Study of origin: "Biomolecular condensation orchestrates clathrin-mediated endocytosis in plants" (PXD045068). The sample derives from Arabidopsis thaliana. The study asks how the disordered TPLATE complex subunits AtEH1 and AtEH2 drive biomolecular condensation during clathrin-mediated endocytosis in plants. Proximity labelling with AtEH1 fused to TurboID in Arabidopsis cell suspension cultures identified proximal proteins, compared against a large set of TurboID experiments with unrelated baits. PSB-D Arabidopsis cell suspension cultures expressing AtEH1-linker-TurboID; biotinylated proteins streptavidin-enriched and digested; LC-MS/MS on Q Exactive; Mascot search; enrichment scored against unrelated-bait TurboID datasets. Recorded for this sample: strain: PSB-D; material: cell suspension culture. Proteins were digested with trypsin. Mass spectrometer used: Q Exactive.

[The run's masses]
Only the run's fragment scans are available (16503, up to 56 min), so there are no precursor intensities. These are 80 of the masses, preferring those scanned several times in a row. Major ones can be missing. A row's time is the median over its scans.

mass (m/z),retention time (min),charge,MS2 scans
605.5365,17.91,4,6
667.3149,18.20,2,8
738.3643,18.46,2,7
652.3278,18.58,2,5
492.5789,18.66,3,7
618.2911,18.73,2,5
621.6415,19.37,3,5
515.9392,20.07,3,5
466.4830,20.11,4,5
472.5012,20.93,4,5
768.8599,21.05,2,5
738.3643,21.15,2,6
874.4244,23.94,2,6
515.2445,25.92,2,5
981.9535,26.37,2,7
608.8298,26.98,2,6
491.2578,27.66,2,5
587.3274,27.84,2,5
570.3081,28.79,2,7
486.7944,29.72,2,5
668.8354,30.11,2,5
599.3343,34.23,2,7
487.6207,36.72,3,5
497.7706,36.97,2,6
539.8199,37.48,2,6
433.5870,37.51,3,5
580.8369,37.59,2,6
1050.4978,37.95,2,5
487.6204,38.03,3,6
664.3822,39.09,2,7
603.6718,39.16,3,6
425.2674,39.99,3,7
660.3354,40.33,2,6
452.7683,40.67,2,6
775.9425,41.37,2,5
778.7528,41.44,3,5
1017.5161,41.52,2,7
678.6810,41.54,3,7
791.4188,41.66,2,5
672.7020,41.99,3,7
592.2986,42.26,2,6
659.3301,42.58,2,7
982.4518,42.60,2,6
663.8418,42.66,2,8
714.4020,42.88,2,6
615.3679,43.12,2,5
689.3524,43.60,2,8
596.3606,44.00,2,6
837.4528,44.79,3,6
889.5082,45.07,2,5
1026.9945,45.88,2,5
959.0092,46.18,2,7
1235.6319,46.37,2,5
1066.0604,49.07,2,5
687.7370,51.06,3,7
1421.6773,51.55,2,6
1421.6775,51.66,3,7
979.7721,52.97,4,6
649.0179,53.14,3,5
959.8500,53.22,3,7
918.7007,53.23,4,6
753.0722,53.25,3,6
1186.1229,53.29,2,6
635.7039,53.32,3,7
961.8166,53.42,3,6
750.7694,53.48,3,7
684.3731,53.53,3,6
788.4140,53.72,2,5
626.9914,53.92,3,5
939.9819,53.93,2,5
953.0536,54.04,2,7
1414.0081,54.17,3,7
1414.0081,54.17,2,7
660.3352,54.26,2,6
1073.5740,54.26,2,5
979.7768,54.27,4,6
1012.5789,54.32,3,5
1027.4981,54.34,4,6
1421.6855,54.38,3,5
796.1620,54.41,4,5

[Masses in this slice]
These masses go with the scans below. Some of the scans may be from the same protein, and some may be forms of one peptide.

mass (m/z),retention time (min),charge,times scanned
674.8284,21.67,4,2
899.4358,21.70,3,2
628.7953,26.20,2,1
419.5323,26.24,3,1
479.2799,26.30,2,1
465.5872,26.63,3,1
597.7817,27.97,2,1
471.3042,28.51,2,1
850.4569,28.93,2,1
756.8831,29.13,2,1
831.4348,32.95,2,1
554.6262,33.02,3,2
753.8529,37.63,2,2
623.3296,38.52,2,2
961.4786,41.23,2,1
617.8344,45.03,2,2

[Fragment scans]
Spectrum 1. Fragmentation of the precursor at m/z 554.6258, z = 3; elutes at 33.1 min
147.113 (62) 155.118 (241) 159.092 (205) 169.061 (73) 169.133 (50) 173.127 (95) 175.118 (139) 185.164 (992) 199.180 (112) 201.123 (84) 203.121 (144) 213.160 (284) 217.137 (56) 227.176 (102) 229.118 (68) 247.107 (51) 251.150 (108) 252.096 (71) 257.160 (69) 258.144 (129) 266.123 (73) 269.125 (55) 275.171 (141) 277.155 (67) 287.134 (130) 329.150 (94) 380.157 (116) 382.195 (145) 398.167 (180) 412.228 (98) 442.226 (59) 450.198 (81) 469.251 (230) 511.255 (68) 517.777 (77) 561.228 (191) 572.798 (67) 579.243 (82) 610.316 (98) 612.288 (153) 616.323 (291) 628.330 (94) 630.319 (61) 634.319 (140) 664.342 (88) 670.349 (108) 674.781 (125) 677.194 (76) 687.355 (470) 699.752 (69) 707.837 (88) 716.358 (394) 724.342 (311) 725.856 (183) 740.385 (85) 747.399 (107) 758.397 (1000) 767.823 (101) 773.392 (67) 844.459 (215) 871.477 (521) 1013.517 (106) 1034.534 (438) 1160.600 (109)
Peptide: LVEGTQYIAAFGHQK
Match confidence: secure, 99%
Protein: Autophagy-related protein 18a (ATG18A, Q93VB2)
Interpreted peaks: 758.397 -> y7, 185.164 -> a2, 871.477 -> y8, 687.355 -> y6, 1034.534 -> y9, 716.358 -> y13-H2O++, 616.323 -> y5, 213.160 -> b2, 469.251 -> y4, 275.171 -> y2, 287.134 -> GTQ internal, 258.144 -> y2-NH3, 610.316 -> b6-H2O, 412.228 -> y3, 628.330 -> b6, 201.123 -> VE-CO internal, 450.198 -> GTQY internal, 517.777 -> y9++, 266.123 -> HQ internal, 257.160 -> y2-H2O, 229.118 -> VE internal, 773.392 -> b7-H2O, 277.155 -> YI internal, 147.113 -> y1, 269.125 -> GTQ-H2O internal

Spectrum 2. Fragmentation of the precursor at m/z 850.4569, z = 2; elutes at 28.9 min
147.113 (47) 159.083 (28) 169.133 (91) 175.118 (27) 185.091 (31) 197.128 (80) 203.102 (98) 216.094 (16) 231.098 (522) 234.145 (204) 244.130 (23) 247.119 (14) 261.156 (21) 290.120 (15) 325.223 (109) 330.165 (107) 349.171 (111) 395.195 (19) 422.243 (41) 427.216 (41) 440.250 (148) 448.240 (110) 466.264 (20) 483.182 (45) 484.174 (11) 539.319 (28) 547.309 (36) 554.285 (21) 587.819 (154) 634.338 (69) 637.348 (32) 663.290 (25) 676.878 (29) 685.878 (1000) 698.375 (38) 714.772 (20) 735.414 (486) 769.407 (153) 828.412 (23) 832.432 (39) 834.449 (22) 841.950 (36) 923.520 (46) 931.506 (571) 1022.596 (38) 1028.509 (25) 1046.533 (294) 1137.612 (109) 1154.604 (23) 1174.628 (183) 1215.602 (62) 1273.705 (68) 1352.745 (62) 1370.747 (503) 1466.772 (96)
Peptide: TEVPVKDPSLSVVDSK
Match confidence: secure, 99%
Protein: GLABRA2 expression modulator (GEM, Q8S8F8)
Interpreted peaks: 685.878 -> y13++, 931.506 -> y9, 231.098 -> b2, 1370.747 -> y13, 735.414 -> y14++, 1046.533 -> y10, 234.145 -> y2, 1174.628 -> y11, 587.819 -> y11++, 769.407 -> b7, 440.250 -> PVKD internal, 349.171 -> y3, 448.240 -> y4, 325.223 -> PVK internal, 330.165 -> b3, 203.102 -> a2, 1466.772 -> b14, 169.133 -> VP-CO internal, 197.128 -> VP internal, 634.338 -> y6, 1273.705 -> y12, 1352.745 -> y13-H2O, 147.113 -> y1, 427.216 -> b4, 841.950 -> precursor-NH3++, 547.309 -> y5, 637.348 -> y12++, 185.091 -> PS internal, 676.878 -> y13-H2O++, 244.130 -> KD internal, 834.449 -> y8

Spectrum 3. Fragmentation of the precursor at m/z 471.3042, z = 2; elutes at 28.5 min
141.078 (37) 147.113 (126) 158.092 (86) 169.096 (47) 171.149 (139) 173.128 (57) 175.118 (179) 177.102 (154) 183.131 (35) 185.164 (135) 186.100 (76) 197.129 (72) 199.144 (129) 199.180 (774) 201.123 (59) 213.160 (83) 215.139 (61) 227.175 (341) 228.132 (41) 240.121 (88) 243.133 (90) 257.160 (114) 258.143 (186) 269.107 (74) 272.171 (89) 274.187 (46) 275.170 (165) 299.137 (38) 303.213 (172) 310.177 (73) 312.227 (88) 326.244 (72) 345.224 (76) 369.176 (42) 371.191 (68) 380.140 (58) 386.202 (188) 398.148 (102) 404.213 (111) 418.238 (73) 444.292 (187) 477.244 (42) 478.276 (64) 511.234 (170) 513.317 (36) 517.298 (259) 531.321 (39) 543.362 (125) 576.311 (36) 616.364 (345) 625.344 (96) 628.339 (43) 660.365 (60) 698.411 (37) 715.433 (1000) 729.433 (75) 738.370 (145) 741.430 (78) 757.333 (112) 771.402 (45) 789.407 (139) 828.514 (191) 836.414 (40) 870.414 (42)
Peptide: IIVVLEQK
Match confidence: secure, 99%
Protein: Autophagy-related protein 18a (ATG18A, Q93VB2)
Interpreted peaks: 715.433 -> y6, 199.180 -> a2, 616.364 -> y5, 227.175 -> b2, 517.298 -> y4, 828.514 -> y7, 386.202 -> y3-H2O, 258.143 -> y2-NH3, 275.170 -> y2, 171.149 -> VV-CO internal, 185.164 -> IV-CO internal, 199.144 -> VV internal, 147.113 -> y1, 257.160 -> y2-H2O, 404.213 -> y3, 243.133 -> LE internal, 312.227 -> IVV internal, 213.160 -> IV internal, 326.244 -> b3, 371.191 -> LEQ internal, 215.139 -> LE-CO internal, 698.411 -> y6-NH3

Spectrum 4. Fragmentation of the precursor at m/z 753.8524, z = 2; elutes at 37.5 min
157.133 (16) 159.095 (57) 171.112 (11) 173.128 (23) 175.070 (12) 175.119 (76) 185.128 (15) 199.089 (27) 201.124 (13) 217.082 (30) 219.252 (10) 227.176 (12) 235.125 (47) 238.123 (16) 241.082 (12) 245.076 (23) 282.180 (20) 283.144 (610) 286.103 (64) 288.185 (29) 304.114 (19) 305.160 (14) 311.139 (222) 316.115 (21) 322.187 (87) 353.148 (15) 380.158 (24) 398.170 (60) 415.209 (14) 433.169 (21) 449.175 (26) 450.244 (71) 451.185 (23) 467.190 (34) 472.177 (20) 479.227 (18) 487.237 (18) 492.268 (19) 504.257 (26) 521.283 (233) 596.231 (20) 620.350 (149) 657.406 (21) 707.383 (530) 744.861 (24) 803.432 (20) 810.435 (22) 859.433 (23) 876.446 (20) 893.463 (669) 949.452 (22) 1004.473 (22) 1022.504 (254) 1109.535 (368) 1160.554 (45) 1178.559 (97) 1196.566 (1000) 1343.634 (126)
Peptide: YFSSEWSVAQFR
Match confidence: secure, 99%
Protein: Autophagy-related protein 18a (ATG18A, Q93VB2)
Interpreted peaks: 1196.566 -> y10, 893.463 -> y7, 283.144 -> a2, 707.383 -> y6, 1109.535 -> y9, 1022.504 -> y8, 521.283 -> y4, 311.139 -> b2, 620.350 -> y5, 1343.634 -> y11, 1178.559 -> y10-H2O, 322.187 -> y2, 175.119 -> y1, 450.244 -> y3, 286.103 -> SSE-H2O internal, 398.170 -> b3, 467.190 -> b4-H2O, 217.082 -> SE internal, 504.257 -> y4-NH3, 380.158 -> b3-H2O, 451.185 -> FSSE internal, 596.231 -> b5-H2O, 304.114 -> SSE internal, 305.160 -> y2-NH3, 175.070 -> SS internal, 171.112 -> VA internal

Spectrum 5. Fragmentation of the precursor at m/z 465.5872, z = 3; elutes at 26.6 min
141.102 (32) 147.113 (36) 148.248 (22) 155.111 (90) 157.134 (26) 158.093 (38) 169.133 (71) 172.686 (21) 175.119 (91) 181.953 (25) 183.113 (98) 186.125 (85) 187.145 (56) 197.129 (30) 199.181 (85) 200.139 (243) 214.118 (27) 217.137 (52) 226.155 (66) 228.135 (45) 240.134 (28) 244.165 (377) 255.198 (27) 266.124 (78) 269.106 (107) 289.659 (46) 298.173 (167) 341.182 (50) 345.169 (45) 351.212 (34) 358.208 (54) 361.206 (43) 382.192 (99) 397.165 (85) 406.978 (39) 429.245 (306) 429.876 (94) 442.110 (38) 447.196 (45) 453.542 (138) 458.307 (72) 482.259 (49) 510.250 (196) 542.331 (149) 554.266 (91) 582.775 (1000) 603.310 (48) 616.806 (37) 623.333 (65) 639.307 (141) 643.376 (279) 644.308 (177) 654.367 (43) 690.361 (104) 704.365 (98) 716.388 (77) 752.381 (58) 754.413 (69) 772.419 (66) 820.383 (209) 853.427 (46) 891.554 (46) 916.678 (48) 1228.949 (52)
Peptide: LMHQIETIANPK
Match confidence: secure, 99%
Protein: Autophagy-related protein 18a (ATG18A, Q93VB2)
Interpreted peaks: 244.165 -> y2, 429.245 -> y4, 643.376 -> y6, 510.250 -> b4, 542.331 -> y5, 382.192 -> b3, 397.165 -> MHQ internal, 754.413 -> y7-H2O, 772.419 -> y7, 226.155 -> y2-H2O, 623.333 -> b5, 752.381 -> b6, 358.208 -> y3, 217.137 -> a2, 341.182 -> y3-NH3, 853.427 -> b7, 147.113 -> y1

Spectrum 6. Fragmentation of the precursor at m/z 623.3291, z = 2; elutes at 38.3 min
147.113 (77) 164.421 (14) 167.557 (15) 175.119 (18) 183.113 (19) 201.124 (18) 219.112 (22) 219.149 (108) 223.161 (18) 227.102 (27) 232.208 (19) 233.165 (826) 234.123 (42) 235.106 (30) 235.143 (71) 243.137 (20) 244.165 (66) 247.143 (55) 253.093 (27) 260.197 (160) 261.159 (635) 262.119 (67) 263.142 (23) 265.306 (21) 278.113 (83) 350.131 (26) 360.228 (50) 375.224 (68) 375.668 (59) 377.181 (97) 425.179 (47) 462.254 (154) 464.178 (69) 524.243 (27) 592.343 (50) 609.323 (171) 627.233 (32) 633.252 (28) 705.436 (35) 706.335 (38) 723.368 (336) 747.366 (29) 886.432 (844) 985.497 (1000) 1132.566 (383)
Peptide: IFVYNFSDLK
Match confidence: secure, 99%
Protein: Autophagy-related protein 18a (ATG18A, Q93VB2)
Interpreted peaks: 985.497 -> y8, 886.432 -> y7, 233.165 -> a2, 261.159 -> b2, 1132.566 -> y9, 723.368 -> y6, 609.323 -> y5, 260.197 -> y2, 462.254 -> y4, 219.149 -> FV-CO internal, 377.181 -> VYN internal, 278.113 -> YN internal, 147.113 -> y1, 464.178 -> NFSD internal, 375.224 -> y3, 262.119 -> NF internal, 247.143 -> FV internal, 360.228 -> b3, 425.179 -> YNF internal, 234.123 -> NF-CO internal, 706.335 -> y6-NH3, 235.106 -> FS internal

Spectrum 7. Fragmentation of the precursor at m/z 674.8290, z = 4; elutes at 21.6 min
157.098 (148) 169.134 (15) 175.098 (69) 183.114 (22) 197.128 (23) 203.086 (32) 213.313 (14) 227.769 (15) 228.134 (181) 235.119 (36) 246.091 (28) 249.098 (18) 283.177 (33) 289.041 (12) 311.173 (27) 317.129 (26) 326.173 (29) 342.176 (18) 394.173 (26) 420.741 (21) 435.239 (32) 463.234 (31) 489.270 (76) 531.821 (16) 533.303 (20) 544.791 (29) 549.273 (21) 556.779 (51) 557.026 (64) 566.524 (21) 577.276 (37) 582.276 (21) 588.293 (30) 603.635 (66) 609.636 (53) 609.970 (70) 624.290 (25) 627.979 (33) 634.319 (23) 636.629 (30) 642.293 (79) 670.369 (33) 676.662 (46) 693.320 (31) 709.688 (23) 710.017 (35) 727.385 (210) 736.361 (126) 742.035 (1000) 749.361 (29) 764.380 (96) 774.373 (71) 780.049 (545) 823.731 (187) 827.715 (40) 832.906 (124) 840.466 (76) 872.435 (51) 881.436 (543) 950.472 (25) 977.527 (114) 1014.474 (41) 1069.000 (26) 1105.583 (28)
Peptide: GVAMNPVEHPHGGGNHQHIGHASTVR
Match confidence: secure, 99%
Protein: Large ribosomal subunit protein uL2z (RPL8A, P46286) (or a close relative)
Interpreted peaks: 742.035 -> y21+++, 780.049 -> y22+++, 881.436 -> y17++, 727.385 -> y7, 823.731 -> y23+++, 228.134 -> b3, 157.098 -> b2, 832.906 -> y16++, 977.527 -> y9, 764.380 -> y15++, 642.293 -> b13++, 840.466 -> y8, 489.270 -> y9++, 872.435 -> y17-H2O++, 676.662 -> y19+++, 1014.474 -> y19++, 235.119 -> HP internal, 710.017 -> y20+++ iso1, 670.369 -> y6, 203.086 -> AM internal, 463.234 -> PVEH internal, 326.173 -> PVE internal, 544.791 -> y10-NH3++, 246.091 -> MN internal, 1105.583 -> y10, 311.173 -> NPV internal, 317.129 -> AMN internal, 197.128 -> PV internal, 709.688 -> y20+++, 420.741 -> y8++, 533.303 -> y5, 169.134 -> PV-CO internal

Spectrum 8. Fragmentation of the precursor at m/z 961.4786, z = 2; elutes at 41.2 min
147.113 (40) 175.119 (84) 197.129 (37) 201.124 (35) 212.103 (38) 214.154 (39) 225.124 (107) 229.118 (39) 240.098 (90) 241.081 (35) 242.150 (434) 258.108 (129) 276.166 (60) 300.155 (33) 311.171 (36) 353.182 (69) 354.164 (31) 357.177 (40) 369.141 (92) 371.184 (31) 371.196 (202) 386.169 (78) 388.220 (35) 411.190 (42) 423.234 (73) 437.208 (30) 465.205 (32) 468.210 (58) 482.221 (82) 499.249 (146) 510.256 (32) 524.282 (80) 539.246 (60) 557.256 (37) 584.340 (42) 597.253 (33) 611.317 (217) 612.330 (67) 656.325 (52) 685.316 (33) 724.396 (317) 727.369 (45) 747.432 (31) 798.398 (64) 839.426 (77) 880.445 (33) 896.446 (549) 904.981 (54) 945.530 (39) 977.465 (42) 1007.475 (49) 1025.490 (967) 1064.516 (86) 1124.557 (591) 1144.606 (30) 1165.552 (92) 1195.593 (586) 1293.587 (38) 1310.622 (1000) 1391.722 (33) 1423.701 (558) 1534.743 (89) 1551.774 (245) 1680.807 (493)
Peptide: LQEQLDAVEGDISTFTR
Match confidence: secure, 99%
Protein: Protein MICROTUBULE BINDING PROTEIN 2C (MBP2C, Q9LEZ4)
Interpreted peaks: 1310.622 -> y12, 1025.490 -> y9, 1124.557 -> y10, 1195.593 -> y11, 1423.701 -> y13, 896.446 -> y8, 1680.807 -> y15, 242.150 -> b2, 724.396 -> y6, 1551.774 -> y14, 611.317 -> y5, 371.196 -> b3, 499.249 -> b4, 258.108 -> QE internal, 225.124 -> b2-NH3, 240.098 -> QE-H2O internal, 1534.743 -> y14-NH3, 175.119 -> y1, 482.221 -> b4-NH3, 524.282 -> y4, 386.169 -> QEQ internal, 839.426 -> y7, 423.234 -> y3, 353.182 -> b3-H2O, 612.330 -> b5, 798.398 -> b7, 276.166 -> y2, 1007.475 -> y9-H2O, 584.340 -> a5, 357.177 -> QLD internal, 214.154 -> a2, 229.118 -> LD internal, 1293.587 -> y12-NH3, 201.124 -> IS internal, 300.155 -> LDA internal, 880.445 -> b8-NH3, 354.164 -> b3-NH3

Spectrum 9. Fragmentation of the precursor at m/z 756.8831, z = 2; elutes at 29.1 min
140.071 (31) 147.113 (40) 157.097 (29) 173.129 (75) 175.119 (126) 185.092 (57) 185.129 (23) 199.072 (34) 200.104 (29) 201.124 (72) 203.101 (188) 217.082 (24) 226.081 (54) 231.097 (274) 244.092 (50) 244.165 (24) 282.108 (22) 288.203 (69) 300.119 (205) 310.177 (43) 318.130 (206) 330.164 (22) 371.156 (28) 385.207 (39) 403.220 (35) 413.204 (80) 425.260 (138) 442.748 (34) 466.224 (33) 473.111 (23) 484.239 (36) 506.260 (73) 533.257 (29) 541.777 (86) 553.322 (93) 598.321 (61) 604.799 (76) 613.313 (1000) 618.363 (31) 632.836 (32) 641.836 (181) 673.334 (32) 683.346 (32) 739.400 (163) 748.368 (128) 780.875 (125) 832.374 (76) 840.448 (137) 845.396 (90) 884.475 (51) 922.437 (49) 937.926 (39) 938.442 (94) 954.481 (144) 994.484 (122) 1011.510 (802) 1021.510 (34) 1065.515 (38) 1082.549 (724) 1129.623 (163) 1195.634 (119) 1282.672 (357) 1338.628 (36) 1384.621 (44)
Peptide: TESLAGNTWQHLR
Match confidence: secure, 99%
Protein: GLABRA2 expression modulator (GEM, Q8S8F8)
Interpreted peaks: 1011.510 -> y8, 1082.549 -> y9, 1282.672 -> y11, 231.097 -> b2, 318.130 -> b3, 300.119 -> b3-H2O, 203.101 -> a2, 641.836 -> y11++, 739.400 -> y5, 425.260 -> y3, 840.448 -> y6, 748.368 -> precursor-NH3++, 175.119 -> y1, 994.484 -> y8-NH3, 1195.634 -> y10, 553.322 -> y4, 541.777 -> y9++, 413.204 -> b4-H2O, 173.129 -> SL-CO internal, 506.260 -> y8++, 201.124 -> SL internal, 288.203 -> y2, 598.321 -> y10++, 1065.515 -> y9-NH3, 484.239 -> b5-H2O, 199.072 -> ES-H2O internal, 632.836 -> y11-H2O++, 217.082 -> ES internal, 185.129 -> LA internal, 330.164 -> ESL internal

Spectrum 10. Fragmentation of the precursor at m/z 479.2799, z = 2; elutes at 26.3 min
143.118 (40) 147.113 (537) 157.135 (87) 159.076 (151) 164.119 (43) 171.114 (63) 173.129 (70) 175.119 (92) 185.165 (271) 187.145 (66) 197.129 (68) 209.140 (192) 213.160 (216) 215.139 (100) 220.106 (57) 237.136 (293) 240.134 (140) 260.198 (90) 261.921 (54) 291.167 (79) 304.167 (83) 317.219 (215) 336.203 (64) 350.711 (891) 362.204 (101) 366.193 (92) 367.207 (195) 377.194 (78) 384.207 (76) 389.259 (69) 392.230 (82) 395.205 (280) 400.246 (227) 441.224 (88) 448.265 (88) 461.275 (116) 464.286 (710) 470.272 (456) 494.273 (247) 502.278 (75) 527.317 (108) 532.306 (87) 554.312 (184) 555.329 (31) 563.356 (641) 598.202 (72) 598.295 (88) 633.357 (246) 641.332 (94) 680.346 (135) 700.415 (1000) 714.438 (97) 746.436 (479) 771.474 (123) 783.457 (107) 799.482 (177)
Peptide: GTVHVFGLK
Match confidence: secure, 99%
Protein: Autophagy-related protein 18a (ATG18A, Q93VB2)
Interpreted peaks: 700.415 -> y6, 350.711 -> y6++, 464.286 -> y4, 563.356 -> y5, 147.113 -> y1, 470.272 -> precursor-H2O++, 237.136 -> VH internal, 395.205 -> b4, 494.273 -> b5, 400.246 -> y7++, 317.219 -> y3, 367.207 -> a4, 209.140 -> VH-CO internal, 799.482 -> y7, 159.076 -> b2, 240.134 -> b3-H2O, 680.346 -> b7-H2O, 260.198 -> y2, 441.224 -> HVFG internal, 304.167 -> VFG internal, 377.194 -> b4-H2O, 336.203 -> VHV internal, 171.114 -> GL internal, 143.118 -> GL-CO internal
Probable second peptide in the scan: VLLTAVASGK (2+), giving 213.160 -> b2, 291.167 -> y3, 362.204 -> y4, 461.275 -> y5, 532.306 -> y6, 633.357 -> y7

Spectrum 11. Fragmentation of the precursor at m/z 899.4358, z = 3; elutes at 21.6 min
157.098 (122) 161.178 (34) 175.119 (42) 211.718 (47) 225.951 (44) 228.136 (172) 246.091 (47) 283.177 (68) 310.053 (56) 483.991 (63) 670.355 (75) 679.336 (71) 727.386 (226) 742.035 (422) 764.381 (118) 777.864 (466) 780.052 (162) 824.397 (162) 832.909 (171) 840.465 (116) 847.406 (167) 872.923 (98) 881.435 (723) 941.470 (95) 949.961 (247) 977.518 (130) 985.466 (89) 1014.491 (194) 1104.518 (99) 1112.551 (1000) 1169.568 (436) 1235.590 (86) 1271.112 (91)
The same neutral mass as scan 7, in a different charge state and at about the same time. The peaks in common include scan 7's y6, y7, y8, y9, y15++, y16++, y17++ and y19++.
Peptide: GVAMNPVEHPHGGGNHQHIGHASTVR
Match confidence: secure, 99%
Protein: Large ribosomal subunit protein uL2z (RPL8A, P46286) (or a close relative)
Interpreted peaks: 1112.551 -> y21++, 881.435 -> y17++, 1169.568 -> b11, 949.961 -> y18++, 727.386 -> y7, 1014.491 -> y19++, 228.136 -> b3, 832.909 -> y16++, 847.406 -> y24+++, 824.397 -> y16-NH3++, 977.518 -> y9, 157.098 -> b2, 764.381 -> y15++, 840.465 -> y8, 872.923 -> y17-NH3++, 941.470 -> y18-NH3++, 985.466 -> b19++, 670.355 -> y6, 246.091 -> MN internal, 175.119 -> y1

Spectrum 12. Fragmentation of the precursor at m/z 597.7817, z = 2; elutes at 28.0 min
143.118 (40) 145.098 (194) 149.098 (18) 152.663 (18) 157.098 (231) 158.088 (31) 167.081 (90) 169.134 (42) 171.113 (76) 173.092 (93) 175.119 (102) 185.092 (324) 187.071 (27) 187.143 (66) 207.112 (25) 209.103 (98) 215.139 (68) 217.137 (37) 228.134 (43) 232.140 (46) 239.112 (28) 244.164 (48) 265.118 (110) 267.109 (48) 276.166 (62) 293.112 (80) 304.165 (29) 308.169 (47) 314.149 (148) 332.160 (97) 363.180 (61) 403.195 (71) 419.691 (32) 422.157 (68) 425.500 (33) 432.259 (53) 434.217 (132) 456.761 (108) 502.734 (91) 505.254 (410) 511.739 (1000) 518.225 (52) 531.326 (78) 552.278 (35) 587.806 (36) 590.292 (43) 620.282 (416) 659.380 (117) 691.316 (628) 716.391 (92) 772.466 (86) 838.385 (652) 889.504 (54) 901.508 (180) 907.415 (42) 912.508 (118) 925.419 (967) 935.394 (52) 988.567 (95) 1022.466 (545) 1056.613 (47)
Peptide: TAPSFADAAMGR
Match confidence: secure, 99%
Protein: GLABRA2 expression modulator (GEM, Q8S8F8)
Interpreted peaks: 511.739 -> y10++, 925.419 -> y9, 838.385 -> y8, 691.316 -> y7, 1022.466 -> y10, 620.282 -> y6, 505.254 -> y5, 185.092 -> PS internal, 157.098 -> PS-CO internal, 145.098 -> a2, 314.149 -> PSF-H2O internal, 434.217 -> y4, 175.119 -> y1, 332.160 -> PSF internal, 173.092 -> b2, 502.734 -> y10-H2O++, 167.081 -> PS-H2O internal, 403.195 -> APSF internal, 363.180 -> y3, 518.225 -> PSFAD internal, 232.140 -> y2, 907.415 -> y9-H2O, 187.071 -> AD internal

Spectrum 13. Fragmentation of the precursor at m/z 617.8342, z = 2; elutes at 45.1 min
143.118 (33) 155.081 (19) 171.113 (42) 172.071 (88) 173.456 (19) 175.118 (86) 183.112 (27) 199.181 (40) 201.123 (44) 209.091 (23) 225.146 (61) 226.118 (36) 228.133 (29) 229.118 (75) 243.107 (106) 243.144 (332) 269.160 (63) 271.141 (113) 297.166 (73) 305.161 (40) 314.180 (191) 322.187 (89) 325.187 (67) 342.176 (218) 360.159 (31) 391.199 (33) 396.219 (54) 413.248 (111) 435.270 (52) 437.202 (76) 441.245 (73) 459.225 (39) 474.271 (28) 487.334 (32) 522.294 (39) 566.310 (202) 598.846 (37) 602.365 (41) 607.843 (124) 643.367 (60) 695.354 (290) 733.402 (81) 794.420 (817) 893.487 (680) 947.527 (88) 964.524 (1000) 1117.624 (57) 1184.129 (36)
Peptide: GGGVAVVEMLFR
Match confidence: secure, 99%
Protein: Autophagy-related protein 18a (ATG18A, Q93VB2)
Interpreted peaks: 964.524 -> y8, 794.420 -> y6, 893.487 -> y7, 243.144 -> a4, 695.354 -> y5, 342.176 -> b5, 566.310 -> y4, 314.180 -> a5, 271.141 -> b4, 413.248 -> a6, 322.187 -> y2, 172.071 -> b3, 175.118 -> y1, 229.118 -> VE internal, 441.245 -> b6, 435.270 -> y3, 201.123 -> VE-CO internal, 171.113 -> VA internal, 305.161 -> y2-NH3, 459.225 -> VVEM internal, 143.118 -> VA-CO internal, 360.159 -> VEM internal, 228.133 -> GVA internal

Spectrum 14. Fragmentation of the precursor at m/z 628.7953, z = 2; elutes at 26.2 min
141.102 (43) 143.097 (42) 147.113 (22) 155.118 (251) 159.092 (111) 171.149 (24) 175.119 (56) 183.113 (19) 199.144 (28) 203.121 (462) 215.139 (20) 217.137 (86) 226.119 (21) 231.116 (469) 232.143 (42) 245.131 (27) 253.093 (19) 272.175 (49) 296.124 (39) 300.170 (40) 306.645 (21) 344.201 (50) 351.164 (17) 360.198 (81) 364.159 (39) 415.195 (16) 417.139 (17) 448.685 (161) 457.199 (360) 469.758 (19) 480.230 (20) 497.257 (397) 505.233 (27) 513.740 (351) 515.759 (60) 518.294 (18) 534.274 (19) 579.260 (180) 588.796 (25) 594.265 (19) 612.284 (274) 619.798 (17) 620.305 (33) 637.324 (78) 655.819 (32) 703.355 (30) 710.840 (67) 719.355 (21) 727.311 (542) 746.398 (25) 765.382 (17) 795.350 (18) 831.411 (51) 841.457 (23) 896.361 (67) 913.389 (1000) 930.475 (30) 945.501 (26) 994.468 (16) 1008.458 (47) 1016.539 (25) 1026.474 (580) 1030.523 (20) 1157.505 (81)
Peptide: VMIWDDHQGR
Match confidence: secure, 99%
Protein: Autophagy-related protein 18a (ATG18A, Q93VB2)
Interpreted peaks: 913.389 -> y7, 1026.474 -> y8, 727.311 -> y6, 231.116 -> b2, 203.121 -> a2, 497.257 -> y4, 457.199 -> y7++, 513.740 -> y8++, 612.284 -> y5, 579.260 -> y9++, 448.685 -> y7-NH3++, 159.092 -> imm W, 217.137 -> MI-CO internal, 360.198 -> y3, 1157.505 -> y9, 896.361 -> y7-NH3, 175.119 -> y1, 344.201 -> b3, 272.175 -> IW-CO internal, 1008.458 -> y8-H2O, 232.143 -> y2, 300.170 -> IW internal, 364.159 -> y6++, 245.131 -> MI internal, 306.645 -> y5++, 480.230 -> y4-NH3, 253.093 -> DH internal, 417.139 -> WDD internal, 415.195 -> IWD internal

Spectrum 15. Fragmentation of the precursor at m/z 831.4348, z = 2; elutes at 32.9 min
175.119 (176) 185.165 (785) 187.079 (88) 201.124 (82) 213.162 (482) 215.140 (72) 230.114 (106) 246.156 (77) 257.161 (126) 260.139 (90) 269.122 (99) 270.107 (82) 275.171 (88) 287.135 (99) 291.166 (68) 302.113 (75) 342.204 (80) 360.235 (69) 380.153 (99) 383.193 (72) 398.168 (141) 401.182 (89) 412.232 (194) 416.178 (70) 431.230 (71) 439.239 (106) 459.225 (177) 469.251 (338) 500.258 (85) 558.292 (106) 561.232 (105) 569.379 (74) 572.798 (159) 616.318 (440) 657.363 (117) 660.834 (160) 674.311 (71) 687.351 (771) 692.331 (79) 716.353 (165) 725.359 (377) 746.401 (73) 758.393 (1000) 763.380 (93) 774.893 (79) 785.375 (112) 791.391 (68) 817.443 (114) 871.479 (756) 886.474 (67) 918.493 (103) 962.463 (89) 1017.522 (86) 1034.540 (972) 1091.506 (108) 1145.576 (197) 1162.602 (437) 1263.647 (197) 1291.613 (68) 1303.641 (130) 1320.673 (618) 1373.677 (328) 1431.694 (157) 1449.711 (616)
The same neutral mass as scan 1, at another charge and at about the same time. Shared peaks include that scan's y2, y3, y4, y5, y6, y7, y8 and y9.
Peptide: LVEGTQYIAAFGHQK
Match confidence: secure, 99%
Protein: Autophagy-related protein 18a (ATG18A, Q93VB2)
Interpreted peaks: 758.393 -> y7, 1034.540 -> y9, 185.165 -> a2, 687.351 -> y6, 871.479 -> y8, 1320.673 -> y12, 1449.711 -> y13, 213.162 -> b2, 616.318 -> y5, 1162.602 -> y10, 725.359 -> y13++, 469.251 -> y4, 1145.576 -> y10-NH3, 1263.647 -> y11, 412.232 -> y3, 716.353 -> y13-H2O++, 660.834 -> y12++, 1431.694 -> y13-H2O, 1303.641 -> y12-NH3, 257.161 -> y2-H2O, 230.114 -> TQ internal, 269.122 -> GTQ-H2O internal, 287.135 -> GTQ internal, 275.171 -> y2, 1017.522 -> y9-NH3, 342.204 -> b3, 774.893 -> y14++, 416.178 -> EGTQ internal, 791.391 -> b7, 886.474 -> b8-H2O

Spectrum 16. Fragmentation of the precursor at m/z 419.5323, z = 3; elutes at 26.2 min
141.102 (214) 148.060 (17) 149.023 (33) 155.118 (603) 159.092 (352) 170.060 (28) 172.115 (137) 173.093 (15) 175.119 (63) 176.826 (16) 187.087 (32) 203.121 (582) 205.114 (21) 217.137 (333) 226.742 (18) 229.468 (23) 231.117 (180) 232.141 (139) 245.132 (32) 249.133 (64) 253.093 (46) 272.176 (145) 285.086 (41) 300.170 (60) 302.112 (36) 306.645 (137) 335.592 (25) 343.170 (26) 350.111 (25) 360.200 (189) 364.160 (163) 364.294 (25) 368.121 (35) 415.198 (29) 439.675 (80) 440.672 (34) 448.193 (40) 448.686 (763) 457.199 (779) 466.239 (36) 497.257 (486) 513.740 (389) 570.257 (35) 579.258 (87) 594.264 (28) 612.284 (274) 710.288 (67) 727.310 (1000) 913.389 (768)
Same neutral mass as scan 14, at another charge and at about the same time. Shared peaks include scan 14's y5, y5++, y6, y6++, y7, y7++, y8++ and y9++.
Peptide: VMIWDDHQGR
Match confidence: secure, 99%
Protein: Autophagy-related protein 18a (ATG18A, Q93VB2)
Interpreted peaks: 727.310 -> y6, 457.199 -> y7++, 913.389 -> y7, 448.686 -> y7-NH3++, 203.121 -> a2, 497.257 -> y4, 513.740 -> y8++, 159.092 -> imm W, 217.137 -> MI-CO internal, 612.284 -> y5, 360.200 -> y3, 231.117 -> b2, 364.160 -> y6++, 272.176 -> IW-CO internal, 232.141 -> y2, 306.645 -> y5++, 579.258 -> y9++, 710.288 -> y6-NH3, 249.133 -> y4++, 175.119 -> y1, 300.170 -> IW internal, 253.093 -> DH internal, 448.193 -> y7-H2O++, 302.112 -> WD internal, 368.121 -> DDH internal, 570.257 -> y9-H2O++, 245.132 -> MI internal, 415.198 -> IWD internal, 343.170 -> y3-NH3

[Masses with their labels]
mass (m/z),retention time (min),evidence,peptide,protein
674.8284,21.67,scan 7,GVAMNPVEHPHGGGNHQHIGHASTVR,RPL8A (or a close relative)
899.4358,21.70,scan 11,GVAMNPVEHPHGGGNHQHIGHASTVR,RPL8A (or a close relative)
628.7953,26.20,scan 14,VMIWDDHQGR,ATG18A
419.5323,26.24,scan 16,VMIWDDHQGR,ATG18A
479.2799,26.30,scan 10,GTVHVFGLK,ATG18A
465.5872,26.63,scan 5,LMHQIETIANPK,ATG18A
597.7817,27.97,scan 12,TAPSFADAAMGR,GEM
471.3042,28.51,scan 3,IIVVLEQK,ATG18A
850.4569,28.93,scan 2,TEVPVKDPSLSVVDSK,GEM
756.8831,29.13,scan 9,TESLAGNTWQHLR,GEM
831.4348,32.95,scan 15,LVEGTQYIAAFGHQK,ATG18A
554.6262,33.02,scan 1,LVEGTQYIAAFGHQK,ATG18A
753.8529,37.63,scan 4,YFSSEWSVAQFR,ATG18A
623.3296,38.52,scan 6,IFVYNFSDLK,ATG18A
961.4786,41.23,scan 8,LQEQLDAVEGDISTFTR,MBP2C
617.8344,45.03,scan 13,GGGVAVVEMLFR,ATG18A

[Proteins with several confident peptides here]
- Scans 1, 3, 4, 5, 6, 10, 13, 14, 15 and 16: 8 peptides of Autophagy-related protein 18a (ATG18A, Q93VB2). These scans cover residues 117-128, 148-157, 178-207, 315-323 and 359-385 of its 425 residues.
- Scans 2, 9 and 12: 3 peptides of GLABRA2 expression modulator (GEM, Q8S8F8). These scans cover residues 12-27 and 136-160 of its 299 residues.